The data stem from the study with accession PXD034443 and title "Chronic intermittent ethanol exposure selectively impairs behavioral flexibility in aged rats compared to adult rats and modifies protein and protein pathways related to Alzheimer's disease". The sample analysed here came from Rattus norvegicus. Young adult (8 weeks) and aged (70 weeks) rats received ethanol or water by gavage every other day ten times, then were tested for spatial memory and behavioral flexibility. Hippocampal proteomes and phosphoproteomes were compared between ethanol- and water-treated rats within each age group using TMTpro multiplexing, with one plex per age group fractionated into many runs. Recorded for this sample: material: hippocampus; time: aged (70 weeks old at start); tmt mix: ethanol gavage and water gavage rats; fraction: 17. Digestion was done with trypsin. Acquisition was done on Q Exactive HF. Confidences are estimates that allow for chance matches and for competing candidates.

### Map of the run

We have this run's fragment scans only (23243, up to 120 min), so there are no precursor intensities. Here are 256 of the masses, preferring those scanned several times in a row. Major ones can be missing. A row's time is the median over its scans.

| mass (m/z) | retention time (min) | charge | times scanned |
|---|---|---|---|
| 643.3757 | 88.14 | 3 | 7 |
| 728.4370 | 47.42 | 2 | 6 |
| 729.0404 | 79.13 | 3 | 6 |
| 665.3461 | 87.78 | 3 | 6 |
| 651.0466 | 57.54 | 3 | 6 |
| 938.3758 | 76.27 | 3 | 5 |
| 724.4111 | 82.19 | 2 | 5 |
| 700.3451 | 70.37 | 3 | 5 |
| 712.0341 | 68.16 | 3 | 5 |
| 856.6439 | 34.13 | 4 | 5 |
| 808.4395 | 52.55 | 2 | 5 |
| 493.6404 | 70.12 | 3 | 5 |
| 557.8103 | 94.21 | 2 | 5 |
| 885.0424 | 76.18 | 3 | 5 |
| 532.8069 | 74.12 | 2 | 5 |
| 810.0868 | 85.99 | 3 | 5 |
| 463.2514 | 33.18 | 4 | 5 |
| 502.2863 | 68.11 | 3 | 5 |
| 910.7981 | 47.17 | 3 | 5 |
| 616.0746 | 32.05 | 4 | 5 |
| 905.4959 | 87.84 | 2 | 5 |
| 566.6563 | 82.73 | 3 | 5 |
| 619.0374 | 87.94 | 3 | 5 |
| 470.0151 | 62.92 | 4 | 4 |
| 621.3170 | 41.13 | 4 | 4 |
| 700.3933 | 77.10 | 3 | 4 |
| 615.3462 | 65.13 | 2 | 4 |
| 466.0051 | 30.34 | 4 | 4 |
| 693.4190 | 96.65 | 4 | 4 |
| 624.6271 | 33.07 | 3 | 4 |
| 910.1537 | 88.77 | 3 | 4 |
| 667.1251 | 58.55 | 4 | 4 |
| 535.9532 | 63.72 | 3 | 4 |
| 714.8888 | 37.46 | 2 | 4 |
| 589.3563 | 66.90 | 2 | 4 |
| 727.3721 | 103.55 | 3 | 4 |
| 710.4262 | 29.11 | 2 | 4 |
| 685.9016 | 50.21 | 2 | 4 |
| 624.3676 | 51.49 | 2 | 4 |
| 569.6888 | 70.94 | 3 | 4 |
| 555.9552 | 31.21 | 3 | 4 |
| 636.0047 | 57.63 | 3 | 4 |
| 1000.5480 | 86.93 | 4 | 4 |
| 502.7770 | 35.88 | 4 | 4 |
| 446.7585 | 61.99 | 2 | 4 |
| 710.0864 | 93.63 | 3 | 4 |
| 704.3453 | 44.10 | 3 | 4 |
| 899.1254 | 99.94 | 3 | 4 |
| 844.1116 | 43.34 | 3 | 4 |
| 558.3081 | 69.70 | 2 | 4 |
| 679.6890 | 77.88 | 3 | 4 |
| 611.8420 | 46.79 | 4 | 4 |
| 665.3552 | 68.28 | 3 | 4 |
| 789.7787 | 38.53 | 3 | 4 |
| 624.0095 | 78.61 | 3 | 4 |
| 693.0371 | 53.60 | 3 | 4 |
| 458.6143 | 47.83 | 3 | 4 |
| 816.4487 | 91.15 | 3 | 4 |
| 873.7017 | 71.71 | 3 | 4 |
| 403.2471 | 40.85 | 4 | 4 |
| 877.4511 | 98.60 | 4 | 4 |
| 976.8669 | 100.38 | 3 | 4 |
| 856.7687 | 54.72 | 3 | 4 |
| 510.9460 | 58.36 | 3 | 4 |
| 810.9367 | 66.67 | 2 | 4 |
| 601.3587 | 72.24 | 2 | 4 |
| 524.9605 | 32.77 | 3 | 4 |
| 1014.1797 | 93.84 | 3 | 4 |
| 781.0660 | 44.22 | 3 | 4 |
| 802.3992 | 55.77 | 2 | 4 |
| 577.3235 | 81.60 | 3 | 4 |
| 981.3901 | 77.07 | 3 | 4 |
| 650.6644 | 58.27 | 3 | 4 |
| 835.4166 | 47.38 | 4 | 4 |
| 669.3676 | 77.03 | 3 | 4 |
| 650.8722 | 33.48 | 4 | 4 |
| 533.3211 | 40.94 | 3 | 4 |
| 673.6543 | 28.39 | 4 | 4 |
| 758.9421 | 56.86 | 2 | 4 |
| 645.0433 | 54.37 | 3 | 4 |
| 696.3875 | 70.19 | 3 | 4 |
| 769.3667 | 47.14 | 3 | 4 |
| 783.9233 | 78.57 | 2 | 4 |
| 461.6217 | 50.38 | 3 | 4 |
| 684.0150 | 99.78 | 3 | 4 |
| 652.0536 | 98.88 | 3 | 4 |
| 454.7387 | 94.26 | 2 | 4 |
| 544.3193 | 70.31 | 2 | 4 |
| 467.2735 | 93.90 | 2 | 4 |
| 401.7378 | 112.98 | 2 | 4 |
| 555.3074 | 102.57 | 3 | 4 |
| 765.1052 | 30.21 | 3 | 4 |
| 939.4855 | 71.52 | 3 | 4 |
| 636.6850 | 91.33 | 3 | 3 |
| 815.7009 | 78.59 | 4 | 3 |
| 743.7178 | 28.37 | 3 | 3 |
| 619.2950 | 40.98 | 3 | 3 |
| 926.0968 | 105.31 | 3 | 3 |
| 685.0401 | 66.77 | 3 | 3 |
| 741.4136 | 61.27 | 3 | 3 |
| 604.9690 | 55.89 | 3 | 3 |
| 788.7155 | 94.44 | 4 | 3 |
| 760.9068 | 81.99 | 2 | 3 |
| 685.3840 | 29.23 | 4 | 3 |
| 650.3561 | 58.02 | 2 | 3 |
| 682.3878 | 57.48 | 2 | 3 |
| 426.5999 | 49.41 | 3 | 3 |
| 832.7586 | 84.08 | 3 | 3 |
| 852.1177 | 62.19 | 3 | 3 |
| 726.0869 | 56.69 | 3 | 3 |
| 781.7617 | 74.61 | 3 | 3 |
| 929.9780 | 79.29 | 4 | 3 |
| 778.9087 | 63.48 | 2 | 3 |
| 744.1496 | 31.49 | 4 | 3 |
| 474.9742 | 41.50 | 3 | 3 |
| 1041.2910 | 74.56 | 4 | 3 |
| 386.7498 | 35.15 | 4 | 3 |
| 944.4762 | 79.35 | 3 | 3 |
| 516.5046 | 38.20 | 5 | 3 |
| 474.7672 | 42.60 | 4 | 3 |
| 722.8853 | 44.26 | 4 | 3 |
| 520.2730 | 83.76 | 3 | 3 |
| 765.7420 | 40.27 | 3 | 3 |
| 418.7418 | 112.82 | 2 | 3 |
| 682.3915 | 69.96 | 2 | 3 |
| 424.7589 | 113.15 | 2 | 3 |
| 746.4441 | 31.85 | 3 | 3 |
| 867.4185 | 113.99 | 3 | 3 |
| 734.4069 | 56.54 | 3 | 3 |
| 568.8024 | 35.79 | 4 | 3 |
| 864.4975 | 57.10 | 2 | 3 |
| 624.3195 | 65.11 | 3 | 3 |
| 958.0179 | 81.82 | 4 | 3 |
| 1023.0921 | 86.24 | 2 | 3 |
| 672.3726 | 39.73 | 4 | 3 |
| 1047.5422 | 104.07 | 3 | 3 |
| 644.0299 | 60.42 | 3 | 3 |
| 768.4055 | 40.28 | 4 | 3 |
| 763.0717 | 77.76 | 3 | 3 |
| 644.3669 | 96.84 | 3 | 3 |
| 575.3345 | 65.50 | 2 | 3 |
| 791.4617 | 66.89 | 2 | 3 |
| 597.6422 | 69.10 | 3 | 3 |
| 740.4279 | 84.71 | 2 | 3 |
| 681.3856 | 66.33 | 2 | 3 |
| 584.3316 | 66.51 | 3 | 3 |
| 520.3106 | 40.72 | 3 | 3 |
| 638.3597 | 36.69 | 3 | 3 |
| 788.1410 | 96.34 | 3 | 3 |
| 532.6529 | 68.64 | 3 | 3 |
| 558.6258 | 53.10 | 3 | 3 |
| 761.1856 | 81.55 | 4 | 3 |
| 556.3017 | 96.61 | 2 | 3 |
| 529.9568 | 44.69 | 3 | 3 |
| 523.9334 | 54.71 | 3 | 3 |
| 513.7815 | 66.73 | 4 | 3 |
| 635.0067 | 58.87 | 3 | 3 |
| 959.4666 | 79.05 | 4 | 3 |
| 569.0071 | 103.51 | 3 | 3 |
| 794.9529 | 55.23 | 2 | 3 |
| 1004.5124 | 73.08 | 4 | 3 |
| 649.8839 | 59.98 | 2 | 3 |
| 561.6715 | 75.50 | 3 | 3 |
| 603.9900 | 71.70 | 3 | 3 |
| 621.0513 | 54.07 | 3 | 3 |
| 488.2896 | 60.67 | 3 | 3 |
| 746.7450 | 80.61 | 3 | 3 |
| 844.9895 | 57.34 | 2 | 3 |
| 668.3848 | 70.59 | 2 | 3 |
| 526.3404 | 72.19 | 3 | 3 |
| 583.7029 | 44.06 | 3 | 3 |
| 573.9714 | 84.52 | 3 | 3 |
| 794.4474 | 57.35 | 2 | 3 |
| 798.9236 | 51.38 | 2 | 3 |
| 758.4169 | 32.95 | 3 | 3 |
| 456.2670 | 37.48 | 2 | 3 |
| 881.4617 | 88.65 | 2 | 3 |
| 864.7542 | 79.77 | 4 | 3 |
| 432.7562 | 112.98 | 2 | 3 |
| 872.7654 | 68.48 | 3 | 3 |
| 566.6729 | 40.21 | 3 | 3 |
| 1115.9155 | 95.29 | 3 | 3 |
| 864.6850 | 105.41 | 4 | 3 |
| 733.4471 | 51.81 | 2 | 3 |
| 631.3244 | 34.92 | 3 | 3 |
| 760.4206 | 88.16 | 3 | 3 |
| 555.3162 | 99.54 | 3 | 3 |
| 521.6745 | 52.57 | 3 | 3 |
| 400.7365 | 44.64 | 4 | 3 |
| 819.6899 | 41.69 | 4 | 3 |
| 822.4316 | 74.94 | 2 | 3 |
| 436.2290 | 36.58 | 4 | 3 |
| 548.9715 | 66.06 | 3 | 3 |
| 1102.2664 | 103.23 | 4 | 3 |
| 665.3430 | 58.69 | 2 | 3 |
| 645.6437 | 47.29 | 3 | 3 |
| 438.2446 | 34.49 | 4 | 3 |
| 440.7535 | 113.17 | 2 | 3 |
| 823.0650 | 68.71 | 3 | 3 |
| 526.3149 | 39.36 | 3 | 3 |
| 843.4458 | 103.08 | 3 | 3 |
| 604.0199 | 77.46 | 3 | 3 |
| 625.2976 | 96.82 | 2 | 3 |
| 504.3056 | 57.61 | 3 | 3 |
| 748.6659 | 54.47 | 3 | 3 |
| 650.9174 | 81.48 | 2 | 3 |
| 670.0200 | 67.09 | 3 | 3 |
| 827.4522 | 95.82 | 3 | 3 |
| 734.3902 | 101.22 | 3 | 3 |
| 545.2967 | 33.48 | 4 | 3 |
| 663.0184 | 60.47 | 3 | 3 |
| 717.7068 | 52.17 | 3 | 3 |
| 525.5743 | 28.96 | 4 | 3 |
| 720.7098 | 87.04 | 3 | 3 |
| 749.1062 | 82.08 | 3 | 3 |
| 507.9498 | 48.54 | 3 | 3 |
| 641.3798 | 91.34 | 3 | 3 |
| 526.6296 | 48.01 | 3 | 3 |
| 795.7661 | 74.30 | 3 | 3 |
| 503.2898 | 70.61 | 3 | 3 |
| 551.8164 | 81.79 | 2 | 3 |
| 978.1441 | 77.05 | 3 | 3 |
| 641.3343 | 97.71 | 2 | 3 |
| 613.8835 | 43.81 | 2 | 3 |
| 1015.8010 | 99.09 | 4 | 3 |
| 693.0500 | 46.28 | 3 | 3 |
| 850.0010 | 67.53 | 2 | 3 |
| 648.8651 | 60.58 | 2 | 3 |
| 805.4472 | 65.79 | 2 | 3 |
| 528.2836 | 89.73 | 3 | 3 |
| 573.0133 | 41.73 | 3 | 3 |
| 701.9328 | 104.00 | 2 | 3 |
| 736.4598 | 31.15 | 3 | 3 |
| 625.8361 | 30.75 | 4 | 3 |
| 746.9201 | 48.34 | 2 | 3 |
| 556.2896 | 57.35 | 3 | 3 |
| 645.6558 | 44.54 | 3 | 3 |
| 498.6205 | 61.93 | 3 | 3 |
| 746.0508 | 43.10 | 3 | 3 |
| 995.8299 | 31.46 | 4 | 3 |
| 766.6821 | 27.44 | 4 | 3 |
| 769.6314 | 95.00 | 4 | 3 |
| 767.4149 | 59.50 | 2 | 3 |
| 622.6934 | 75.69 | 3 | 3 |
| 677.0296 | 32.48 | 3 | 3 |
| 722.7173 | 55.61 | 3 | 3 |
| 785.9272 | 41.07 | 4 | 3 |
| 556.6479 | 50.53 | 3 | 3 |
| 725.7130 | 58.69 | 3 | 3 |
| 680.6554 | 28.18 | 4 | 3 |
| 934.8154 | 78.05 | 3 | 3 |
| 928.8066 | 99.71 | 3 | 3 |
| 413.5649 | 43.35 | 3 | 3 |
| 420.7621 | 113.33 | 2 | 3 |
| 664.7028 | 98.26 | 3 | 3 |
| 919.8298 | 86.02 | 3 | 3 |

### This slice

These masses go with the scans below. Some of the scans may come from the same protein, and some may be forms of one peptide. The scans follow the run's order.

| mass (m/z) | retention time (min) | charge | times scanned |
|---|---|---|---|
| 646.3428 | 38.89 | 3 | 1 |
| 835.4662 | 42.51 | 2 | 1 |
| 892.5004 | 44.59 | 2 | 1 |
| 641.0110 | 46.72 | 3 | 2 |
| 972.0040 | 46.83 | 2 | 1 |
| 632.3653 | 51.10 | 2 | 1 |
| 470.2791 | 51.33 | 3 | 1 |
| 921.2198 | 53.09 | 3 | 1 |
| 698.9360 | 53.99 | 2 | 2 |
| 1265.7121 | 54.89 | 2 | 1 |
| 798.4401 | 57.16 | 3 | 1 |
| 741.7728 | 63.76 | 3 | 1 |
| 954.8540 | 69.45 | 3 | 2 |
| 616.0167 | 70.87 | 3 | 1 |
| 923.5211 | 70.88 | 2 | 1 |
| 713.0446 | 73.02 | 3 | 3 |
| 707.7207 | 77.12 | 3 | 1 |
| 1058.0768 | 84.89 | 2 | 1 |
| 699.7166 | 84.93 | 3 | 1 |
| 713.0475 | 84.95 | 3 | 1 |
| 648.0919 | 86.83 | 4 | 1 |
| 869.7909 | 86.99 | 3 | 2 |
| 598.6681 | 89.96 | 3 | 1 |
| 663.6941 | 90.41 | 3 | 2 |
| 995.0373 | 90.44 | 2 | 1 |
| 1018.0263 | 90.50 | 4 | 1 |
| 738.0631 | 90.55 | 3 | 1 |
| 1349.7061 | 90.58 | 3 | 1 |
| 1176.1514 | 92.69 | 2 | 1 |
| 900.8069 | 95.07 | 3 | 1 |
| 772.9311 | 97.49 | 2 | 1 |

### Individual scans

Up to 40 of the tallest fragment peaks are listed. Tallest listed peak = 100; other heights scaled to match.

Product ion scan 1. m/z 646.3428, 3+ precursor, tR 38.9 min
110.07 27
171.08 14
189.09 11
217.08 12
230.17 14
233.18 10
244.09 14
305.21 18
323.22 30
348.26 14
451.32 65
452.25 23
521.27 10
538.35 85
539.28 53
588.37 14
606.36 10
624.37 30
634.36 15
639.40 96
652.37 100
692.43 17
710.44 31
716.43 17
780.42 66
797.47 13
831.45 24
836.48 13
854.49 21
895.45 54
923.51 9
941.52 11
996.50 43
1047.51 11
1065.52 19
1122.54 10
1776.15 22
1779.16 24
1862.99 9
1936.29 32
Fragment matches: 451.32 = y1, 538.35 = y2, 639.40 = y3, 710.44 = y4, 797.47 = y5, 854.49 = y6, 941.52 = y7, 452.25 = b1, 539.28 = b2, 652.37 = b3, 780.42 = b4, 895.45 = b5, 996.50 = b6, 692.43 = y4-H2O, 836.48 = y6-H2O, 923.51 = y7-H2O, 521.27 = b2-H2O, 588.37 = b3-CH4SO, 634.36 = b3-H2O, 716.43 = b4-CH4SO, 831.45 = b5-CH4SO, 1065.52 = b7-H2O, 1122.54 = b8-H2O, 624.37 = a3, 171.08 = int TS-H2O, 189.09 = int TS, 217.08 = int DT, 244.09 = int QD, 305.21 = intact tag
ID: [TMTpro]-M[Oxidation]SLQDTSGSATSK[TMTpro], probability 99%
Protein: Microtubule-associated protein 2 (Map2, P15146)

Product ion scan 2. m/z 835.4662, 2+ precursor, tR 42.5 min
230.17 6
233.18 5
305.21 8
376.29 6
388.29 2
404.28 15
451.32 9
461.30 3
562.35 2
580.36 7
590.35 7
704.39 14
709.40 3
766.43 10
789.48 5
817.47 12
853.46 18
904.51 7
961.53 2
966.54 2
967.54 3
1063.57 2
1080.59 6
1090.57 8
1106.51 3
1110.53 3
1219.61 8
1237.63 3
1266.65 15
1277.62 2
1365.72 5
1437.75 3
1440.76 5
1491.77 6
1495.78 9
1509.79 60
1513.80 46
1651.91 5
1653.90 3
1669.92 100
Fragment matches: 451.32 = y1, 580.36 = y2, 709.40 = y3, 766.43 = y4, 853.46 = y5, 966.54 = y6, 1080.59 = y7, 1266.65 = y9, 404.28 = b1, 461.30 = b2, 590.35 = b3, 704.39 = b4, 817.47 = b5, 904.51 = b6, 961.53 = b7, 1090.57 = b8, 1219.61 = b9, 376.29 = a1, 562.35 = a3, 789.48 = a5, 1669.92 = p, 305.21 = intact tag, 967.54 = y6 M+1
ID: [TMTpro]-VGENISGEEK[TMTpro], probability 99%
Protein: Microtubule-associated protein 2 (Map2, P15146)

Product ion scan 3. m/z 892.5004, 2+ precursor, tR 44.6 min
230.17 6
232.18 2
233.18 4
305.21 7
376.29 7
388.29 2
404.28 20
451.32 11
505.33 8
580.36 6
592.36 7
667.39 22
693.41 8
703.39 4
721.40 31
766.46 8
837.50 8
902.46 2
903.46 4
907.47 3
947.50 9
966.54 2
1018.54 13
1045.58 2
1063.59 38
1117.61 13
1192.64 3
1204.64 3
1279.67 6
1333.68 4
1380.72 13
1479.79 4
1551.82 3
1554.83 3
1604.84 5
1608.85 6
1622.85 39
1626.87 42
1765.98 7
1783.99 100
Fragment matches: 451.32 = y1, 580.36 = y2, 667.39 = y3, 766.46 = y4, 837.50 = y5, 966.54 = y6, 1063.59 = y7, 1192.64 = y8, 1279.67 = y9, 1380.72 = y10, 404.28 = b1, 505.33 = b2, 592.36 = b3, 721.40 = b4, 947.50 = b6, 1018.54 = b7, 1117.61 = b8, 1204.64 = b9, 1333.68 = b10, 1045.58 = y7-H2O, 703.39 = b4-H2O, 376.29 = a1, 693.41 = a4, 1783.99 = p, 305.21 = intact tag
ID: [TMTpro]-VTSEPEAVSEK[TMTpro], probability 99%
Protein: Microtubule-associated protein 2 (Map2, P15146)

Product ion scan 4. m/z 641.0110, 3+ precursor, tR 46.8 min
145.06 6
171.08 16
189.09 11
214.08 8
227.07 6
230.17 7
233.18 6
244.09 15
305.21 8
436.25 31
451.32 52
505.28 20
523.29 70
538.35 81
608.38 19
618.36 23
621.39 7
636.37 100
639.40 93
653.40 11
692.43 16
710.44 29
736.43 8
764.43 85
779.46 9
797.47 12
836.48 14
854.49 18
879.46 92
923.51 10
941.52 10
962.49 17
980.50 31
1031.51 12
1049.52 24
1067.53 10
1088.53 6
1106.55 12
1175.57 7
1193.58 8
Against scan 1, this peptide measures about 16.00 Da lighter. The peaks in common include that scan's y1, y2, y3, y4, y5, y6 and y7. Shifted by that mass: scan 1's b1 to 436.25, b2 to 523.29, b3 to 636.37, b4 to 764.43, b5 to 879.46.
Fragment matches: 451.32 = y1, 538.35 = y2, 639.40 = y3, 710.44 = y4, 797.47 = y5, 854.49 = y6, 941.52 = y7, 436.25 = b1, 523.29 = b2, 636.37 = b3, 764.43 = b4, 879.46 = b5, 980.50 = b6, 1067.53 = b7, 621.39 = y3-H2O, 692.43 = y4-H2O, 779.46 = y5-H2O, 836.48 = y6-H2O, 923.51 = y7-H2O, 505.28 = b2-H2O, 618.36 = b3-H2O, 962.49 = b6-H2O, 1049.52 = b7-H2O, 1106.55 = b8-H2O, 1193.58 = b9-H2O, 608.38 = a3, 736.43 = a4, 145.06 = int SG, 171.08 = int TS-H2O, 189.09 = int TS, 244.09 = int QD, 305.21 = intact tag
ID: [TMTpro]-MSLQDTSGSATSK[TMTpro], probability 99%
Protein: Microtubule-associated protein 2 (Map2, P15146)

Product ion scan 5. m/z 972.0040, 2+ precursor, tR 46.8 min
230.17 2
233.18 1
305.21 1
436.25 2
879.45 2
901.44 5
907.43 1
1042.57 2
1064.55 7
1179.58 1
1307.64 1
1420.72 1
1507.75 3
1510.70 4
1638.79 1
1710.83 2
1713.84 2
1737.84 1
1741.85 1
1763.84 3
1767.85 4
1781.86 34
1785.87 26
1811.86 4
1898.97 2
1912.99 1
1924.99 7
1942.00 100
Fragment matches: 1042.57 = y8, 1179.58 = y9, 1307.64 = y10, 1420.72 = y11, 1507.75 = y12, 436.25 = b1, 901.44 = b5, 305.21 = intact tag
ID: [TMTpro]-MSLQDTSGSATSK[TMTpro] with a sodium ion in place of a proton (+21.982 Da); the site is not settled, probability 40%
Protein: Microtubule-associated protein 2 (Map2, P15146), if the peptide is right

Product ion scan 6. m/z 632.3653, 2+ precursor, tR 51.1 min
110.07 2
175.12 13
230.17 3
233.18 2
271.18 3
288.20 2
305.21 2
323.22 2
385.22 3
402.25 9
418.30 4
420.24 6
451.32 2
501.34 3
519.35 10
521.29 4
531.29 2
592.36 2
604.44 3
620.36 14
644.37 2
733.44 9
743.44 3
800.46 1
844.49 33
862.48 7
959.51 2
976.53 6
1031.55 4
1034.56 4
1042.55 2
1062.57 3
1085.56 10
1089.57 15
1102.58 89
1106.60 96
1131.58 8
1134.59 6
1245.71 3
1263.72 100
Fragment matches: 175.12 = y1, 288.20 = y2, 402.25 = y3, 531.29 = y4, 644.37 = y5, 743.44 = y6, 844.49 = y7, 420.24 = b1, 521.29 = b2, 620.36 = b3, 733.44 = b4, 862.48 = b5, 976.53 = b6, 271.18 = y2-NH3, 385.22 = y3-NH3, 592.36 = a3, 1263.72 = p, 305.21 = intact tag
ID: [TMTpro]-DTVIENLR, probability 99%
Protein: General vesicular transport factor p115 (Uso1, P41542)

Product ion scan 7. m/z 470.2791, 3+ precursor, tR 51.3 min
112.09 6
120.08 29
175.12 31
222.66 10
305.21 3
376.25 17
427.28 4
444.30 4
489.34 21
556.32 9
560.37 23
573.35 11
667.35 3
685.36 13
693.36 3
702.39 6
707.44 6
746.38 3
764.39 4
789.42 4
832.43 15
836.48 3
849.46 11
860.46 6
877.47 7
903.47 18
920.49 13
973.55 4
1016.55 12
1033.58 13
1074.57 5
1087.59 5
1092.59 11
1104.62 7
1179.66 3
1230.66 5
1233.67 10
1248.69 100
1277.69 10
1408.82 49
Fragment matches: 175.12 = y1, 444.30 = y3, 222.66 = y3++, 573.35 = y4, 702.39 = y5, 849.46 = y6, 920.49 = y7, 1033.58 = y8, 376.25 = b1, 489.34 = b2, 560.37 = b3, 707.44 = b4, 836.48 = b5, 427.28 = y3-NH3, 556.32 = y4-NH3, 685.36 = y5-NH3, 832.43 = y6-NH3, 903.47 = y7-NH3, 1016.55 = y8-NH3, 1408.82 = p, 112.09 = imm R-NH3, 120.08 = imm F, 305.21 = intact tag
ID: [TMTpro]-ALAFEELRR, probability 99%
Protein: Eukaryotic translation initiation factor 4 gamma 1 (Eif4g1, D3ZU13)

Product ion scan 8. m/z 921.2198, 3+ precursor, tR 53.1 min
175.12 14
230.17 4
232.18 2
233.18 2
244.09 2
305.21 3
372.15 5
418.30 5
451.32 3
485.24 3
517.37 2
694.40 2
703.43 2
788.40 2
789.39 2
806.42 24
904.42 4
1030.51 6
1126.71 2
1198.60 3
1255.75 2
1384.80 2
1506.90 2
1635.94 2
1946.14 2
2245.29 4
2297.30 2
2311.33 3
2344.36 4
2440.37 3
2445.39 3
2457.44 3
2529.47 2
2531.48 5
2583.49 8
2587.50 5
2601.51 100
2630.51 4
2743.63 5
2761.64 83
Fragment matches: 451.32 = y1, 694.40 = y3, 1126.71 = y4, 1255.75 = y5, 1384.80 = y6, 1946.14 = y8, 2245.29 = y11, 2344.36 = y12, 418.30 = b1, 517.37 = b2, 703.43 = b4, 1506.90 = b8, 1635.94 = b9, 2311.33 = b12, 2761.64 = p, 305.21 = intact tag
ID: [TMTpro]-LVGEIK[TMTpro]EEEK[TMTpro]NEK[TMTpro], probability 90%
Protein: Protein SGT1 homolog (Sugt1, B0BN85)

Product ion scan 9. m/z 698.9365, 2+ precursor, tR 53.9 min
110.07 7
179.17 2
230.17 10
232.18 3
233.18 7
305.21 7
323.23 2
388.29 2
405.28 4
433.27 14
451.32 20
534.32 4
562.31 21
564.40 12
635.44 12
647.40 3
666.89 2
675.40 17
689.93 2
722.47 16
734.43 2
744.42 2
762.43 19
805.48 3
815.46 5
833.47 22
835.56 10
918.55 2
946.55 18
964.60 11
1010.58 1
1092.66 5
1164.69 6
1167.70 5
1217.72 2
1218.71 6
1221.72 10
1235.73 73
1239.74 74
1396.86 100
Fragment matches: 451.32 = y1, 564.40 = y2, 635.44 = y3, 722.47 = y4, 835.56 = y5, 964.60 = y6, 433.27 = b1, 562.31 = b2, 675.40 = b3, 762.43 = b4, 833.47 = b5, 946.55 = b6, 744.42 = b4-H2O, 815.46 = b5-H2O, 405.28 = a1, 534.32 = a2, 647.40 = a3, 734.43 = a4, 805.48 = a5, 918.55 = a6, 689.93 = p-H2O++, 1396.86 = p, 305.21 = intact tag
ID: [TMTpro]-QELSALK[TMTpro], probability 99%
Protein: General vesicular transport factor p115 (Uso1, P41542)

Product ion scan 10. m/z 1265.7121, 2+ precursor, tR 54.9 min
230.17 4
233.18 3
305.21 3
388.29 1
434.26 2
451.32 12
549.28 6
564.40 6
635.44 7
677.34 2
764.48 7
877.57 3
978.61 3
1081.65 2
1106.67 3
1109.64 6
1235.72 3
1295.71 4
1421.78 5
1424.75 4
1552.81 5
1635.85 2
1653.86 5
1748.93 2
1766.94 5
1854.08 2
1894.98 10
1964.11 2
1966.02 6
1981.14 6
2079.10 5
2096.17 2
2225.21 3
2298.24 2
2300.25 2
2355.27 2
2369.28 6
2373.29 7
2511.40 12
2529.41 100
Fragment matches: 451.32 = y1, 564.40 = y2, 635.44 = y3, 764.48 = y4, 877.57 = y5, 978.61 = y6, 1106.67 = y7, 1235.72 = y8, 1421.78 = y10, 1854.08 = y11, 434.26 = b1, 549.28 = b2, 677.34 = b3, 1109.64 = b4, 1295.71 = b6, 1424.75 = b7, 1552.81 = b8, 1653.86 = b9, 1766.94 = b10, 1964.11 = y12-H2O, 1635.85 = b9-H2O, 1748.93 = b10-H2O, 1081.65 = a4, 305.21 = intact tag
ID: [TMTpro]-EDQK[TMTpro]GEEQTIEALK[TMTpro], probability 99%
Protein: Microtubule-associated protein 2 (Map2, P15146) (or a close relative)

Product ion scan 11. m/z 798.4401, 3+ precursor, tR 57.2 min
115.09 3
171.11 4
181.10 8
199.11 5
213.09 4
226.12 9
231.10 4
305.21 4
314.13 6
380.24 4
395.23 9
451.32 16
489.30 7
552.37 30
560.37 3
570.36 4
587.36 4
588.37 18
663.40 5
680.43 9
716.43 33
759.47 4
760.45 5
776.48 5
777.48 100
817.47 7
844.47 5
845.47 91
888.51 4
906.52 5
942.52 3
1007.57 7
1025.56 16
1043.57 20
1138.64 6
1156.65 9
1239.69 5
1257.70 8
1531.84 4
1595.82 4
Fragment matches: 451.32 = y1, 552.37 = y2, 680.43 = y3, 777.48 = y4, 906.52 = y5, 1007.57 = y6, 489.30 = b2, 588.37 = b3, 716.43 = b4, 845.47 = b5, 942.52 = b6, 1043.57 = b7, 1156.65 = b8, 1257.70 = b9, 663.40 = y3-NH3, 759.47 = y4-H2O, 760.45 = y4-NH3, 380.24 = y4-H2O++, 888.51 = y5-H2O, 570.36 = b3-H2O, 1025.56 = b7-H2O, 1138.64 = b8-H2O, 1239.69 = b9-H2O, 560.37 = a3, 817.47 = a5, 171.11 = int PT-CO, 181.10 = int PT-H2O, 199.11 = int PT, 213.09 = int TE-H2O, 226.12 = int PQ, 231.10 = int TE, 305.21 = intact tag
ID: [TMTpro]-PSVQEPTLTETEPQTK[TMTpro], probability 99%
Protein: Microtubule-associated protein 2 (Map2, P15146)

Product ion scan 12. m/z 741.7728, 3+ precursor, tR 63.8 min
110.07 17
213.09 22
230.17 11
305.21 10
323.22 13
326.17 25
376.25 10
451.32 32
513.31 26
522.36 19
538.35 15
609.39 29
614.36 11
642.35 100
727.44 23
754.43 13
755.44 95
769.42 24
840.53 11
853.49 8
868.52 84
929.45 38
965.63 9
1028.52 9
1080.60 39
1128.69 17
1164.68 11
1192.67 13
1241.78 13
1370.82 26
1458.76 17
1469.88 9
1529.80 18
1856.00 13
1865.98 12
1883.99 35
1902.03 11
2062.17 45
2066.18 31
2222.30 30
Fragment matches: 451.32 = y1, 538.35 = y2, 754.43 = y4, 853.49 = y5, 965.63 = b3, 1128.69 = b4, 1241.78 = b5, 1370.82 = b6, 1469.88 = b7, 305.21 = intact tag
ID: [TMTpro]-DK[TMTpro]LYLEVTDSK[TMTpro], probability 90%
Protein: General vesicular transport factor p115 (Uso1, P41542)
Another precursor seems to contribute: [TMTpro]-AHEILPDLVC[Carbamidomethyl]C[Carbamidomethyl]SAK[TMTpro], 3+, precursor 741.07. Ions: 513.31 = b2, 522.36 = y2, 609.39 = y3, 642.35 = b3, 755.44 = b4, 769.42 = y4, 868.52 = b5, 929.45 = y5, 1028.52 = y6, 1080.60 = b7

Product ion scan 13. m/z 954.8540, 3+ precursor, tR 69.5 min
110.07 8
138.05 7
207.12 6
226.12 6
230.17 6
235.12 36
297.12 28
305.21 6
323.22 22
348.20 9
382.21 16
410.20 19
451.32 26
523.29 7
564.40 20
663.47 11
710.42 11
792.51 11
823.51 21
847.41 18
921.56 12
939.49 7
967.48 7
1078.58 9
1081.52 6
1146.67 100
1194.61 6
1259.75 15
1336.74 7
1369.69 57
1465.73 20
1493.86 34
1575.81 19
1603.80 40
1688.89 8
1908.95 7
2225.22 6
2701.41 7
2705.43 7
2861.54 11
Fragment matches: 451.32 = y1, 564.40 = y2, 663.47 = y3, 792.51 = y4, 921.56 = y5, 1146.67 = y7, 1259.75 = y8, 1493.86 = y10, 1369.69 = b10, 1603.80 = b12, 1575.81 = a12, 207.12 = int PH-CO, 226.12 = int PQ, 235.12 = int PH, 348.20 = int PHL, 110.07 = imm H, 305.21 = intact tag
ID: [TMTpro]-QGQIIN[Ammonia-loss]PSEDPHLPQEEVLK[TMTpro], probability 15%; [TMTpro]-QGQ[Ammonia-loss]IINPSEDPHLPQEEVLK[TMTpro], probability 10%; [TMTpro]-Q[Ammonia-loss]GQIINPSEDPHLPQEEVLK[TMTpro], probability 10%
These differ only in where the modification sits.
Protein: 2-oxoisovalerate dehydrogenase subunit alpha, mitochondrial (Bckdha, P11960), if the peptide is right

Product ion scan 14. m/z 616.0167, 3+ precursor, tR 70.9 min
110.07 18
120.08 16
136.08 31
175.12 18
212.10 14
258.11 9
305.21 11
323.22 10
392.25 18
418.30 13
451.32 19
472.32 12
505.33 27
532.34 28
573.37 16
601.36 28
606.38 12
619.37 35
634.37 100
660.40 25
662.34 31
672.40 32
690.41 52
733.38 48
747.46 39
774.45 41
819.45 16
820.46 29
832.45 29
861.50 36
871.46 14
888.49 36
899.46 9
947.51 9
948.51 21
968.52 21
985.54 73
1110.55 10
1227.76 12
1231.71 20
Fragment matches: 175.12 = y1, 472.32 = y4, 573.37 = y5, 660.40 = y6, 774.45 = y7, 888.49 = y8, 985.54 = y9, 392.25 = b1, 505.33 = b2, 634.37 = b3, 747.46 = b4, 861.50 = b5, 871.46 = y8-NH3, 968.52 = y9-NH3, 606.38 = a3, 212.10 = int NP, 305.21 = intact tag
ID: [TMTpro]-SLELNPNNSTALLR, probability 99%
Protein: Protein SGT1 homolog (Sugt1, B0BN85)

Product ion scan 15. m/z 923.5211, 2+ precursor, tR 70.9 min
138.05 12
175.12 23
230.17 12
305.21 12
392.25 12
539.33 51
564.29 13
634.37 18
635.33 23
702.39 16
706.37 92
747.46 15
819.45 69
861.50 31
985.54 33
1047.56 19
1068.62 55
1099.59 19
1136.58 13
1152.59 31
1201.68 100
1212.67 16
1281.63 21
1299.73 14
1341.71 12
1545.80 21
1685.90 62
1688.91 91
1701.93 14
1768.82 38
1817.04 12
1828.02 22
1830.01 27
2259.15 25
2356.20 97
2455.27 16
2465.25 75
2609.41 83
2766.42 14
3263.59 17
Same neutral mass as scan 14, at another charge and at about the same time. Recurring here: that scan's b1, b3, b4, b5, y1 and y9.
Fragment matches: 175.12 = y1, 985.54 = y9, 1099.59 = y10, 1212.67 = y11, 1341.71 = y12, 392.25 = b1, 634.37 = b3, 747.46 = b4, 861.50 = b5, 305.21 = intact tag
ID: [TMTpro]-SLELNPNNSTALLR, probability 90%
Protein: Protein SGT1 homolog (Sugt1, B0BN85)

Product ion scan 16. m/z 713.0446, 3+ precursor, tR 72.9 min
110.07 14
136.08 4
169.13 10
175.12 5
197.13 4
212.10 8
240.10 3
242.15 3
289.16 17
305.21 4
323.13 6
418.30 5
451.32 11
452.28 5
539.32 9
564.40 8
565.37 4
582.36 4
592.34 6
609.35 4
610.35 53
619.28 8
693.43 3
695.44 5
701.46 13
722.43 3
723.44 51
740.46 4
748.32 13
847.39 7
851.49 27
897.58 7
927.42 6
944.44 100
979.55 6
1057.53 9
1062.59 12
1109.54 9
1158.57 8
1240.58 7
Fragment matches: 175.12 = y1, 289.16 = y2, 619.28 = y5, 748.32 = y6, 847.39 = y7, 944.44 = y8, 1057.53 = y9, 1158.57 = y10, 452.28 = b1, 539.32 = b2, 610.35 = b3, 723.44 = b4, 851.49 = b5, 979.55 = b6, 927.42 = y8-NH3, 592.34 = b3-H2O, 1062.59 = b7-H2O, 582.36 = a3, 695.44 = a4, 169.13 = int PV-CO, 197.13 = int PV, 242.15 = int LQ, 305.21 = intact tag
ID: [TMTpro]-FSALQQTLPVENTDNR, probability 99%
Protein: Eukaryotic translation initiation factor 4 gamma 1 (Eif4g1, D3ZU13)

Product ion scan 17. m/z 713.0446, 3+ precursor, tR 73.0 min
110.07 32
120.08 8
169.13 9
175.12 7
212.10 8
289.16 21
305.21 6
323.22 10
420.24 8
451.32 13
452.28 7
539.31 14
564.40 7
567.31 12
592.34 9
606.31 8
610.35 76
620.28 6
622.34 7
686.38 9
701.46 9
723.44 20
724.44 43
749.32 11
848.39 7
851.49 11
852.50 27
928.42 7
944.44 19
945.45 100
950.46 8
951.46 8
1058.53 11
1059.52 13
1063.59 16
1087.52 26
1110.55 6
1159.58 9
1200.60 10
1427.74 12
The same precursor as scan 16 and at about the same time. Recurring here: that scan's b1, b2, b3, b4, b5, y1, y2 and y8.
Fragment matches: 175.12 = y1, 289.16 = y2, 944.44 = y8, 452.28 = b1, 539.31 = b2, 610.35 = b3, 723.44 = b4, 851.49 = b5, 592.34 = b3-H2O, 120.08 = imm F, 305.21 = intact tag
ID: [TMTpro]-FSALQQTLPVENTDNR, probability 99%
Protein: Eukaryotic translation initiation factor 4 gamma 1 (Eif4g1, D3ZU13)

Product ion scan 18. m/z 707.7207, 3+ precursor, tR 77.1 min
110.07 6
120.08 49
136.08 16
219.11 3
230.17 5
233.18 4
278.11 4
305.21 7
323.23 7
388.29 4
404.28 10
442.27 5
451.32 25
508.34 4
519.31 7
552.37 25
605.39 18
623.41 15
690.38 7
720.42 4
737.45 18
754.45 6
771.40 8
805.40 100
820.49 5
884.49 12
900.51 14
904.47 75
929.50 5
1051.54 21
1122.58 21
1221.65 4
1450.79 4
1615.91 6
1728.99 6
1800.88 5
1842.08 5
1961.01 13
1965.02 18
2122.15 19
Fragment matches: 451.32 = y1, 552.37 = y2, 623.41 = y3, 737.45 = y4, 900.51 = y5, 404.28 = b1, 519.31 = b2, 690.38 = b4, 805.40 = b5, 904.47 = b6, 1051.54 = b7, 1122.58 = b8, 1221.65 = b9, 605.39 = y3-H2O, 720.42 = y4-NH3, 219.11 = int FA, 278.11 = int YN, 120.08 = imm F, 136.08 = imm Y, 305.21 = intact tag
ID: [TMTpro]-VDGNDVFAVYNATK[TMTpro], probability 99%
Protein: 2-oxoisovalerate dehydrogenase subunit alpha, mitochondrial (Bckdha, P11960)

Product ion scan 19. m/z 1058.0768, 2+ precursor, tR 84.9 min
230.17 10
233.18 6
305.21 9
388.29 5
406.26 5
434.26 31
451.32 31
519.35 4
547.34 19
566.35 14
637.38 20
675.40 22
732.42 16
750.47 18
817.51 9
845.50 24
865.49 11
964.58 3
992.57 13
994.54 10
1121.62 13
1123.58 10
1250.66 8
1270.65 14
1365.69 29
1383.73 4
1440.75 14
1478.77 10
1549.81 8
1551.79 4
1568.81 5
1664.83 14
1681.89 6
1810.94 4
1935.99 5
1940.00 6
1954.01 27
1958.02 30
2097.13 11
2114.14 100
Fragment matches: 451.32 = y1, 566.35 = y2, 637.38 = y3, 750.47 = y4, 865.49 = y5, 994.54 = y6, 1123.58 = y7, 1270.65 = y8, 1383.73 = y9, 1440.75 = y10, 1568.81 = y11, 1681.89 = y12, 434.26 = b1, 547.34 = b2, 675.40 = b3, 732.42 = b4, 845.50 = b5, 992.57 = b6, 1121.62 = b7, 1250.66 = b8, 1365.69 = b9, 1478.77 = b10, 1549.81 = b11, 1664.83 = b12, 1551.79 = y11-NH3, 406.26 = a1, 519.35 = a2, 817.51 = a5, 964.58 = a6, 305.21 = intact tag
ID: [TMTpro]-EIQGLFEEDIADK[TMTpro], probability 99%
Protein: Microtubule-associated protein 2 (Map2, P15146)

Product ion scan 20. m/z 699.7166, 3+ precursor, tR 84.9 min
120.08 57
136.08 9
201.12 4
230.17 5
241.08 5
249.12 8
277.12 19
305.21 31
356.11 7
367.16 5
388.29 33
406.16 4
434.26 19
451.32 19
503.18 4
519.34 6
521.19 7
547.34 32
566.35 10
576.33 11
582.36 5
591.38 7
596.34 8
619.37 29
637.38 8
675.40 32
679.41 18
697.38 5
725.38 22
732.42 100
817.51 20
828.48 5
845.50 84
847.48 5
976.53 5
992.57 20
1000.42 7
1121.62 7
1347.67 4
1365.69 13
Relative to scan 19, the neutral mass is about 18.01 Da lighter. The peaks in common include scan 19's b3, b4, b5, b6, b7, y1, y2 and y3. Shifted by that mass: scan 19's b9 to 1347.67, y5 to 847.48, y6 to 976.53.
Fragment matches: 451.32 = y1, 566.35 = y2, 637.38 = y3, 847.48 = y5, 976.53 = y6, 434.26 = b1, 547.34 = b2, 675.40 = b3, 732.42 = b4, 845.50 = b5, 992.57 = b6, 1121.62 = b7, 1347.67 = b9, 619.37 = y3-H2O, 828.48 = b5-NH3, 519.34 = a2, 817.51 = a5, 249.12 = int FE-CO, 277.12 = int FE, 356.11 = int EED[Dehydrated], 406.16 = int FEE, 503.18 = int FEED[Dehydrated], 120.08 = imm F, 305.21 = intact tag
ID: [TMTpro]-EIQGLFEED[Dehydrated]IADK[TMTpro], probability 65%; [TMTpro]-EIQGLFEE[Dehydrated]DIADK[TMTpro], probability 10%; [TMTpro]-EIQGLFEEDIAD[Dehydrated]K[TMTpro], probability 5%
These differ only in where the modification sits.
Protein: Microtubule-associated protein 2 (Map2, P15146), if the peptide is right

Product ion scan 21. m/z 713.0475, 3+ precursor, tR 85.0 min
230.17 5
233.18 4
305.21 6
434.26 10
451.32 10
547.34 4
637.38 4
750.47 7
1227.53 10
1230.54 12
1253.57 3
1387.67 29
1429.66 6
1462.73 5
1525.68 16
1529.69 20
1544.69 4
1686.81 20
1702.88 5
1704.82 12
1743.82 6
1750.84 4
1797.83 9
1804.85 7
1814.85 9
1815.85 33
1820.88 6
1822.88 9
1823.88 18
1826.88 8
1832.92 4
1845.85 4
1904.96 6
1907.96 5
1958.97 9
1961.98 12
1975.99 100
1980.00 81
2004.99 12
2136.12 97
Fragment matches: 451.32 = y1, 637.38 = y3, 750.47 = y4, 1462.73 = y10, 434.26 = b1, 547.34 = b2, 1387.67 = b9, 1686.81 = b12, 305.21 = intact tag
ID: [TMTpro]-EIQGLFEEDIADK[TMTpro] plus a sodium ion in place of a proton (+21.982 Da), site not determined, probability 40%
Protein: Microtubule-associated protein 2 (Map2, P15146), if the peptide is right

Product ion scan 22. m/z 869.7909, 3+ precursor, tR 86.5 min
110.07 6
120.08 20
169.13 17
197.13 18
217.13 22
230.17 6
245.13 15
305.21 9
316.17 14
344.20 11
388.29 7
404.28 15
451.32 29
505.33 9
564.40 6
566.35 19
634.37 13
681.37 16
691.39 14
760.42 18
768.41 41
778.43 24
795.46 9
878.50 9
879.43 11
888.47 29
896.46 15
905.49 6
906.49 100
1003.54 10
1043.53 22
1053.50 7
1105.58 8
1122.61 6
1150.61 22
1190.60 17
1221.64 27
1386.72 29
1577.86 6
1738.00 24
Fragment matches: 451.32 = y1, 566.35 = y2, 681.37 = y3, 768.41 = y4, 896.46 = y5, 1043.53 = y6, 1190.60 = y7, 1386.72 = y9, 404.28 = b1, 505.33 = b2, 634.37 = b3, 691.39 = b4, 778.43 = b5, 906.49 = b6, 1003.54 = b7, 1150.61 = b8, 1221.64 = b9, 879.43 = y5-NH3, 760.42 = b5-H2O, 888.47 = b6-H2O, 1122.61 = a8, 169.13 = int PV-CO, 197.13 = int PV, 217.13 = int PF-CO, 245.13 = int PF, 316.17 = int PFA, 344.20 = int PVF, 120.08 = imm F, 305.21 = intact tag
ID: [TMTpro]-VTEGSQPFAPVFFQSDDK[TMTpro], probability 99%
Protein: Microtubule-associated protein 2 (Map2, P15146)

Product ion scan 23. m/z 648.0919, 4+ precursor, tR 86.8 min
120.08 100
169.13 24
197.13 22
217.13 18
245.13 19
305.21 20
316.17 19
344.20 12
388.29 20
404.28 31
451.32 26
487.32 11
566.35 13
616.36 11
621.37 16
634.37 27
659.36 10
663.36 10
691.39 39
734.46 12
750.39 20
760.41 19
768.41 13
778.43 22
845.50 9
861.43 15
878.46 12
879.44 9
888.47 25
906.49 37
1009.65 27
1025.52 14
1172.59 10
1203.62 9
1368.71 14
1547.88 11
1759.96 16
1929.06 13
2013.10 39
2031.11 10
Relative to scan 22, the neutral mass is about 18.01 Da lighter. Shared peaks include scan 22's b1, b3, b4, b5, b6, y1 and y2. Shifted by that mass: that scan's y3 to 663.36, y4 to 750.39, y5 to 878.46, y6 to 1025.52, y7 to 1172.59.
Fragment matches: 451.32 = y1, 566.35 = y2, 663.36 = y3, 750.39 = y4, 878.46 = y5, 1025.52 = y6, 1172.59 = y7, 1368.71 = y9, 404.28 = b1, 634.37 = b3, 691.39 = b4, 778.43 = b5, 906.49 = b6, 861.43 = y5-NH3, 487.32 = b2-H2O, 616.36 = b3-H2O, 760.41 = b5-H2O, 888.47 = b6-H2O, 1203.62 = b9-H2O, 169.13 = int PV-CO, 197.13 = int PV, 217.13 = int PF-CO, 245.13 = int PF, 316.17 = int PFA, 344.20 = int PVF, 659.36 = int PFAPVF, 120.08 = imm F, 305.21 = intact tag
ID: [TMTpro]-VTEGSQPFAPVFFQSD[Dehydrated]DK[TMTpro], probability 75%; [TMTpro]-VTEGSQPFAPVFFQS[Dehydrated]DDK[TMTpro], probability 15%
These differ only in where the modification sits.
Protein: Microtubule-associated protein 2 (Map2, P15146)

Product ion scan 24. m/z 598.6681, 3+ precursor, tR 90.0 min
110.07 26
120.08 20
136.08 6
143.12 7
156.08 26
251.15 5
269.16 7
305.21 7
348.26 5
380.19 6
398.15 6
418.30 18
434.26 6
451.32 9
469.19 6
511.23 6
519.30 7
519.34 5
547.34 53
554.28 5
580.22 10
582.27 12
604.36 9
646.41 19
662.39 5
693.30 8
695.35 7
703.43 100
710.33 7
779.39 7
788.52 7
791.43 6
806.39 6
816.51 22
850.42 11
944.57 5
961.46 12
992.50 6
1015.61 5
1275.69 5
Fragment matches: 156.08 = y1, 269.16 = y2, 519.30 = y4, 779.39 = y6, 850.42 = y7, 418.30 = b1, 547.34 = b2, 646.41 = b3, 703.43 = b4, 816.51 = b5, 944.57 = b6, 1015.61 = b7, 1275.69 = b9, 251.15 = y2-H2O, 961.46 = y8-NH3, 519.34 = a2, 788.52 = a5, 380.19 = int EHL, 398.15 = int MEH, 469.19 = int AMEH, 511.23 = int MEHL, 110.07 = imm H, 305.21 = intact tag
ID: [TMTpro]-LEVGIQAMEHLIH, probability 99%
Protein: General vesicular transport factor p115 (Uso1, P41542)

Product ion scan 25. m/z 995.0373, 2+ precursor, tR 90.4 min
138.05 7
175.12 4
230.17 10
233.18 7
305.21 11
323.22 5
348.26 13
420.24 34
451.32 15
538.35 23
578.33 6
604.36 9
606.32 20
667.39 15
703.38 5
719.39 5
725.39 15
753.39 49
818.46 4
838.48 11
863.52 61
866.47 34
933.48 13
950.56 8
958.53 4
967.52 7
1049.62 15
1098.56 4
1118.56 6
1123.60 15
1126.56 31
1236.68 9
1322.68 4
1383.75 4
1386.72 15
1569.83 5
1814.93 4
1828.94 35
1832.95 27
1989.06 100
Fragment matches: 451.32 = y1, 538.35 = y2, 667.39 = y3, 863.52 = y5, 1123.60 = y7, 1236.68 = y8, 1383.75 = y9, 1569.83 = y10, 420.24 = b1, 606.32 = b2, 753.39 = b3, 866.47 = b4, 1126.56 = b6, 1322.68 = b8, 578.33 = a2, 725.39 = a3, 838.48 = a4, 1098.56 = a6, 1989.06 = p, 305.21 = intact tag
ID: [TMTpro]-DWFIEMPVESK[TMTpro], probability 99%
Protein: Microtubule-associated protein 2 (Map2, P15146)

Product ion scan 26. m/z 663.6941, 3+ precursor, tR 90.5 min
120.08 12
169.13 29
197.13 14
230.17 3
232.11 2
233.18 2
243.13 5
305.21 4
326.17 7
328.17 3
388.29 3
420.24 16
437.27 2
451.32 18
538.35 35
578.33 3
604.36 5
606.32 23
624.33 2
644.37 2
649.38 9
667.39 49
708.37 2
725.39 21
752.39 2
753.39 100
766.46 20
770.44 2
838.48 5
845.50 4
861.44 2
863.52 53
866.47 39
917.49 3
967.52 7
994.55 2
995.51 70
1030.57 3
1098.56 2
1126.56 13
The same neutral mass as scan 25, at another charge and at about the same time. Shared peaks include that scan's b2, b3, b4, b6, y1, y2, y3 and y5.
Fragment matches: 451.32 = y1, 538.35 = y2, 667.39 = y3, 766.46 = y4, 863.52 = y5, 994.55 = y6, 420.24 = b1, 606.32 = b2, 753.39 = b3, 866.47 = b4, 995.51 = b5, 1126.56 = b6, 649.38 = y3-H2O, 845.50 = y5-H2O, 578.33 = a2, 725.39 = a3, 838.48 = a4, 967.52 = a5, 1098.56 = a6, 169.13 = int PV-CO, 197.13 = int PV, 243.13 = int IE, 326.17 = int PVE, 328.17 = int MPV, 120.08 = imm F, 305.21 = intact tag
ID: [TMTpro]-DWFIEMPVESK[TMTpro], probability 99%
Protein: Microtubule-associated protein 2 (Map2, P15146)

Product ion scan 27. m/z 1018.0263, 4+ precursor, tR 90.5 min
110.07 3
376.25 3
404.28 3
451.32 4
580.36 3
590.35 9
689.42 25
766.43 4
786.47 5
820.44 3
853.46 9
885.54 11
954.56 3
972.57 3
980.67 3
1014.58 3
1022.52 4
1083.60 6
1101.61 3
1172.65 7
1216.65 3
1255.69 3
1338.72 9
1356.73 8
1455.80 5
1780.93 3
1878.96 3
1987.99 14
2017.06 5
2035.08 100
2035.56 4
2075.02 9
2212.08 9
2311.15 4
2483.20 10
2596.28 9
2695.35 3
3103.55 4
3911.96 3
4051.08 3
Relative to scan 2, the neutral mass is about 2399.16 Da heavier. The peaks in common include that scan's b1, y1, y2, y4 and y5. Moved by the same mass: scan 2's b4 to 3103.55 (b28 here).
Fragment matches: 451.32 = y1, 580.36 = y2, 766.43 = y4, 853.46 = y5, 1987.99 = y16, 2075.02 = y17, 2212.08 = y18, 2311.15 = y19, 2483.20 = y21, 2596.28 = y22, 2695.35 = y23, 404.28 = b1, 590.35 = b3, 689.42 = b4, 786.47 = b5, 885.54 = b6, 972.57 = b7, 1101.61 = b8, 1172.65 = b9, 3103.55 = b28, 954.56 = b7-H2O, 1083.60 = b8-H2O, 1255.69 = b10-H2O, 1356.73 = b11-H2O, 1455.80 = b12-H2O, 110.07 = imm H
ID: [TMTpro]-VADVPVSEATTVLGDVHSPAVEGFVGENISGEEK[TMTpro], carrying a sodium ion in place of a proton (+21.982 Da) at an undetermined site, probability 90%
Protein: Microtubule-associated protein 2 (Map2, P15146)

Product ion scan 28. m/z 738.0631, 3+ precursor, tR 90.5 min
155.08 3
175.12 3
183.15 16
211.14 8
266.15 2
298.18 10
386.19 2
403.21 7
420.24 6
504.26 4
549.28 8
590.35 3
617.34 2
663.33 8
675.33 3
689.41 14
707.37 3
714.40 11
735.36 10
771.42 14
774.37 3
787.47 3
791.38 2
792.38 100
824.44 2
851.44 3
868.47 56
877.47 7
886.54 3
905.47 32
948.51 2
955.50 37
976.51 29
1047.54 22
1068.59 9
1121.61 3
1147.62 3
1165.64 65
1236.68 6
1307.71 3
Fragment matches: 175.12 = y1, 403.21 = y3, 504.26 = y4, 617.34 = y5, 714.40 = y6, 771.42 = y7, 868.47 = y8, 955.50 = y9, 1068.59 = y10, 1165.64 = y11, 1236.68 = y12, 1307.71 = y13, 420.24 = b1, 549.28 = b2, 735.36 = b3, 792.38 = b4, 905.47 = b5, 976.51 = b6, 1047.54 = b7, 386.19 = y3-NH3, 851.44 = y8-NH3, 1147.62 = y11-H2O, 774.37 = b4-H2O, 707.37 = a3, 877.47 = a5, 948.51 = a6, 155.08 = int PG, 183.15 = int PI-CO, 211.14 = int PI, 298.18 = int PIS
ID: [TMTpro]-DEWGLAAPISPGPLTPMR, probability 99%
Protein: Microtubule-associated protein 2 (Map2, P15146)

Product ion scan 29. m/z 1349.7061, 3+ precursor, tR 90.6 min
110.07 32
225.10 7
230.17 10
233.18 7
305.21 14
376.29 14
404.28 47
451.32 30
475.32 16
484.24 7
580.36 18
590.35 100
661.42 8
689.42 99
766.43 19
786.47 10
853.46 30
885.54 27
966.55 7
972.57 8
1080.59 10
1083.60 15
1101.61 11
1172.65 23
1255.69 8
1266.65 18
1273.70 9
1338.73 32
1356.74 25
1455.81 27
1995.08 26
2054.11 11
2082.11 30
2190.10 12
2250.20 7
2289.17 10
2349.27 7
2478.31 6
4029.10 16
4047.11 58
Compared with scan 27, this peptide measures about 21.98 Da lighter. Shared peaks include scan 27's b6, b7, b8, b9, y1, y2, y4 and y5. Shifted by that mass: that scan's y18 to 2190.10, y19 to 2289.17.
Fragment matches: 451.32 = y1, 580.36 = y2, 766.43 = y4, 853.46 = y5, 966.55 = y6, 1080.59 = y7, 1266.65 = y9, 2190.10 = y18, 2289.17 = y19, 404.28 = b1, 475.32 = b2, 590.35 = b3, 689.42 = b4, 786.47 = b5, 885.54 = b6, 972.57 = b7, 1101.61 = b8, 1172.65 = b9, 1273.70 = b10, 1995.08 = b17, 2082.11 = b18, 2250.20 = b20, 2349.27 = b21, 2478.31 = b22, 1083.60 = b8-H2O, 1255.69 = b10-H2O, 1356.74 = b11-H2O, 1455.81 = b12-H2O, 376.29 = a1, 661.42 = a4, 2054.11 = a18, 4047.11 = p, 225.10 = int HS, 484.24 = int PVSEA, 110.07 = imm H, 305.21 = intact tag
ID: [TMTpro]-VADVPVSEATTVLGDVHSPAVEGFVGENISGEEK[TMTpro], probability 99%
Protein: Microtubule-associated protein 2 (Map2, P15146)

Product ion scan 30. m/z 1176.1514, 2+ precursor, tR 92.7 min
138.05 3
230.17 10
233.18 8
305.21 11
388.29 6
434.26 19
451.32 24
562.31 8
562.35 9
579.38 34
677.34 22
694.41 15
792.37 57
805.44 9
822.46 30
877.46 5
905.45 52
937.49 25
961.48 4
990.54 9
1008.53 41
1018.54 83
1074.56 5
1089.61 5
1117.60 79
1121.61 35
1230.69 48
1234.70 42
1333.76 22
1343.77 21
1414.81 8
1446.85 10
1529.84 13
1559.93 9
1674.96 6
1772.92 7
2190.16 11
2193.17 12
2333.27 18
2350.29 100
Fragment matches: 451.32 = y1, 579.38 = y2, 694.41 = y3, 822.46 = y4, 937.49 = y5, 1008.53 = y6, 1121.61 = y7, 1234.70 = y8, 1333.76 = y9, 1446.85 = y10, 1559.93 = y11, 1674.96 = y12, 434.26 = b1, 562.31 = b2, 677.34 = b3, 792.37 = b4, 905.45 = b5, 1018.54 = b6, 1117.60 = b7, 1230.69 = b8, 1343.77 = b9, 1414.81 = b10, 1529.84 = b11, 1772.92 = b13, 562.35 = y2-NH3, 805.44 = y4-NH3, 877.46 = a5, 990.54 = a6, 1089.61 = a7, 305.21 = intact tag
ID: [TMTpro]-EQDDLLVLLADQDQK[TMTpro], probability 99%
Protein: General vesicular transport factor p115 (Uso1, P41542)

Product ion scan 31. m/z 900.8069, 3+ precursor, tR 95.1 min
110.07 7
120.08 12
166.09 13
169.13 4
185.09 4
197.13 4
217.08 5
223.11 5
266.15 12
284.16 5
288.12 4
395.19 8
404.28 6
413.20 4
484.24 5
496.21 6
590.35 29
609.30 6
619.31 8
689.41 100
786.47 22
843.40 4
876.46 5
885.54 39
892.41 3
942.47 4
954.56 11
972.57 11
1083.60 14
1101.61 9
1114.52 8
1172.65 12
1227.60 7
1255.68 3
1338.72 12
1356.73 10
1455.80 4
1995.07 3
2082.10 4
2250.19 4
Compared with scan 29, the neutral mass is about 1346.70 Da lighter. The peaks in common include scan 29's b5, b6, b7, b8, b9, b17, b18 and b20. Shifted by that mass: that scan's y18 to 843.40 (y8 here), y19 to 942.47 (y9 here).
Fragment matches: 166.09 = y1, 223.11 = y2, 619.31 = y6, 843.40 = y8, 942.47 = y9, 1114.52 = y11, 1227.60 = y12, 404.28 = b1, 590.35 = b3, 689.41 = b4, 786.47 = b5, 885.54 = b6, 972.57 = b7, 1101.61 = b8, 1172.65 = b9, 1995.07 = b17, 2082.10 = b18, 2250.19 = b20, 954.56 = b7-H2O, 1083.60 = b8-H2O, 1255.68 = b10-H2O, 1356.73 = b11-H2O, 1455.80 = b12-H2O, 169.13 = int VP-CO, 185.09 = int SP, 197.13 = int VP, 217.08 = int SE, 266.15 = int PVS-H2O, 284.16 = int PVS, 288.12 = int SEA, 413.20 = int PVSE, 484.24 = int PVSEA, 110.07 = imm H, 120.08 = imm F
ID: [TMTpro]-VADVPVSEATTVLGDVHSPAVEGF, probability 99%
Protein: Microtubule-associated protein 2 (Map2, P15146)

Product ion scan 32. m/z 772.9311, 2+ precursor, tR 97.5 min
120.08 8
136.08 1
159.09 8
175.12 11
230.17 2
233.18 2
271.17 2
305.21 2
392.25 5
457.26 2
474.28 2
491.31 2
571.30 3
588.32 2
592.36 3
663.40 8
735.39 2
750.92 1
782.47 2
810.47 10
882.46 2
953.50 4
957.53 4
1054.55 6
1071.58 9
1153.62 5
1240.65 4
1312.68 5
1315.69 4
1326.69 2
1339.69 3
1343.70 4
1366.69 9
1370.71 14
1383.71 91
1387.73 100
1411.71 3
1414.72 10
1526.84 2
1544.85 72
Fragment matches: 175.12 = y1, 474.28 = y3, 588.32 = y4, 735.39 = y5, 882.46 = y6, 953.50 = y7, 1054.55 = y8, 1153.62 = y9, 392.25 = b1, 491.31 = b2, 592.36 = b3, 663.40 = b4, 810.47 = b5, 957.53 = b6, 1071.58 = b7, 271.17 = y2-NH3, 457.26 = y3-NH3, 571.30 = y4-NH3, 782.47 = a5, 1544.85 = p, 120.08 = imm F, 159.09 = imm W, 305.21 = intact tag
ID: [TMTpro]-SVTAFFNWLR, probability 99%
Protein: Eukaryotic translation initiation factor 4 gamma 1 (Eif4g1, D3ZU13)

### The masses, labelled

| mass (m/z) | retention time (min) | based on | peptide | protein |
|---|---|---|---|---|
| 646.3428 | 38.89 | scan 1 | [TMTpro]-M[Oxidation]SLQDTSGSATSK[TMTpro] | Map2 |
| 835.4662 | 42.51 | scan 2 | [TMTpro]-VGENISGEEK[TMTpro] | Map2 |
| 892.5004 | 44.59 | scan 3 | [TMTpro]-VTSEPEAVSEK[TMTpro] | Map2 |
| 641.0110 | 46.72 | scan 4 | [TMTpro]-MSLQDTSGSATSK[TMTpro] | Map2 |
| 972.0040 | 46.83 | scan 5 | [TMTpro]-MSLQDTSGSATSK[TMTpro] plus a sodium ion in place of a proton (+21.982 Da), site not determined (only a guess) | Map2, if the peptide is right |
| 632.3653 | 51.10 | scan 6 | [TMTpro]-DTVIENLR | Uso1 |
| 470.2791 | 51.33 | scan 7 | [TMTpro]-ALAFEELRR | Eif4g1 |
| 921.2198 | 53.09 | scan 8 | [TMTpro]-LVGEIK[TMTpro]EEEK[TMTpro]NEK[TMTpro] | Sugt1 |
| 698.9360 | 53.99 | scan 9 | [TMTpro]-QELSALK[TMTpro] | Uso1 |
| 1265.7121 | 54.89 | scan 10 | [TMTpro]-EDQK[TMTpro]GEEQTIEALK[TMTpro] | Map2 (or a close relative) |
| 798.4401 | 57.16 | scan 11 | [TMTpro]-PSVQEPTLTETEPQTK[TMTpro] | Map2 |
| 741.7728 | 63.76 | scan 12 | [TMTpro]-DK[TMTpro]LYLEVTDSK[TMTpro] | Uso1 |
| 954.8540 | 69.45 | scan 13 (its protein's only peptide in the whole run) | [TMTpro]-QGQIIN[Ammonia-loss]PSEDPHLPQEEVLK[TMTpro] (only a guess) | Bckdha, if the peptide is right (rests on one peptide) |
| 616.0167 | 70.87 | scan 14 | [TMTpro]-SLELNPNNSTALLR | Sugt1 |
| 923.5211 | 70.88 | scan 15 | [TMTpro]-SLELNPNNSTALLR | Sugt1 |
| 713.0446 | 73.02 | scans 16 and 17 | [TMTpro]-FSALQQTLPVENTDNR | Eif4g1 |
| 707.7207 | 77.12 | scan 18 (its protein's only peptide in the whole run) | [TMTpro]-VDGNDVFAVYNATK[TMTpro] | Bckdha (rests on one peptide) |
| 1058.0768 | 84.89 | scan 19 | [TMTpro]-EIQGLFEEDIADK[TMTpro] | Map2 |
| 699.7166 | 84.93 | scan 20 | [TMTpro]-EIQGLFEED[Dehydrated]IADK[TMTpro] (uncertain) | Map2, if the peptide is right |
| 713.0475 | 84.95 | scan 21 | [TMTpro]-EIQGLFEEDIADK[TMTpro] + a sodium ion in place of a proton (+21.982 Da) (site open) (only a guess) | Map2, if the peptide is right |
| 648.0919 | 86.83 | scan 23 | [TMTpro]-VTEGSQPFAPVFFQSD[Dehydrated]DK[TMTpro] (site uncertain) | Map2 |
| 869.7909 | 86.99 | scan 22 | [TMTpro]-VTEGSQPFAPVFFQSDDK[TMTpro] | Map2 |
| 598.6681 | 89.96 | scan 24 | [TMTpro]-LEVGIQAMEHLIH | Uso1 |
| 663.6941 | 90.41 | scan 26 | [TMTpro]-DWFIEMPVESK[TMTpro] | Map2 |
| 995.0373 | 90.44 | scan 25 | [TMTpro]-DWFIEMPVESK[TMTpro] | Map2 |
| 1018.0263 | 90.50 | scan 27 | [TMTpro]-VADVPVSEATTVLGDVHSPAVEGFVGENISGEEK[TMTpro] and a sodium ion in place of a proton (+21.982 Da), position not fixed by the fragments | Map2 |
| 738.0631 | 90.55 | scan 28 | [TMTpro]-DEWGLAAPISPGPLTPMR | Map2 |
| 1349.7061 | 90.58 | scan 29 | [TMTpro]-VADVPVSEATTVLGDVHSPAVEGFVGENISGEEK[TMTpro] | Map2 |
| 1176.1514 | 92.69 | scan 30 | [TMTpro]-EQDDLLVLLADQDQK[TMTpro] | Uso1 |
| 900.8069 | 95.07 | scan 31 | [TMTpro]-VADVPVSEATTVLGDVHSPAVEGF | Map2 |
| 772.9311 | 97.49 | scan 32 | [TMTpro]-SVTAFFNWLR | Eif4g1 |

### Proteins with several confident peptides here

- Scans 1, 2, 3, 4, 10, 11, 19, 22, 23, 25, 26, 27, 28, 29 and 31: 11 peptides of Microtubule-associated protein 2 (Map2, P15146). These scans cover residues 264-274, 276-293, 334-364, 380-413, 426-441, 482-495, 520-530 and 532-544 of its 1861 residues. 1 of the peptides could also come from a close relative. Scans 5, 20 and 21 may belong here too.
- Scans 6, 9, 12, 24 and 30: 5 peptides of General vesicular transport factor p115 (Uso1, P41542). These scans cover residues 55-67, 757-764, 792-798, 893-903 and 905-919 of its 959 residues.
- Scans 7, 16, 17 and 32: 3 peptides of Eukaryotic translation initiation factor 4 gamma 1 (Eif4g1, D3ZU13). These scans cover residues 1124-1139, 1436-1444 and 1580-1589 of its 1599 residues.
- Scans 8, 14 and 15: 2 peptides of Protein SGT1 homolog (Sugt1, B0BN85). These scans cover residues 71-84 and 261-273 of its 336 residues.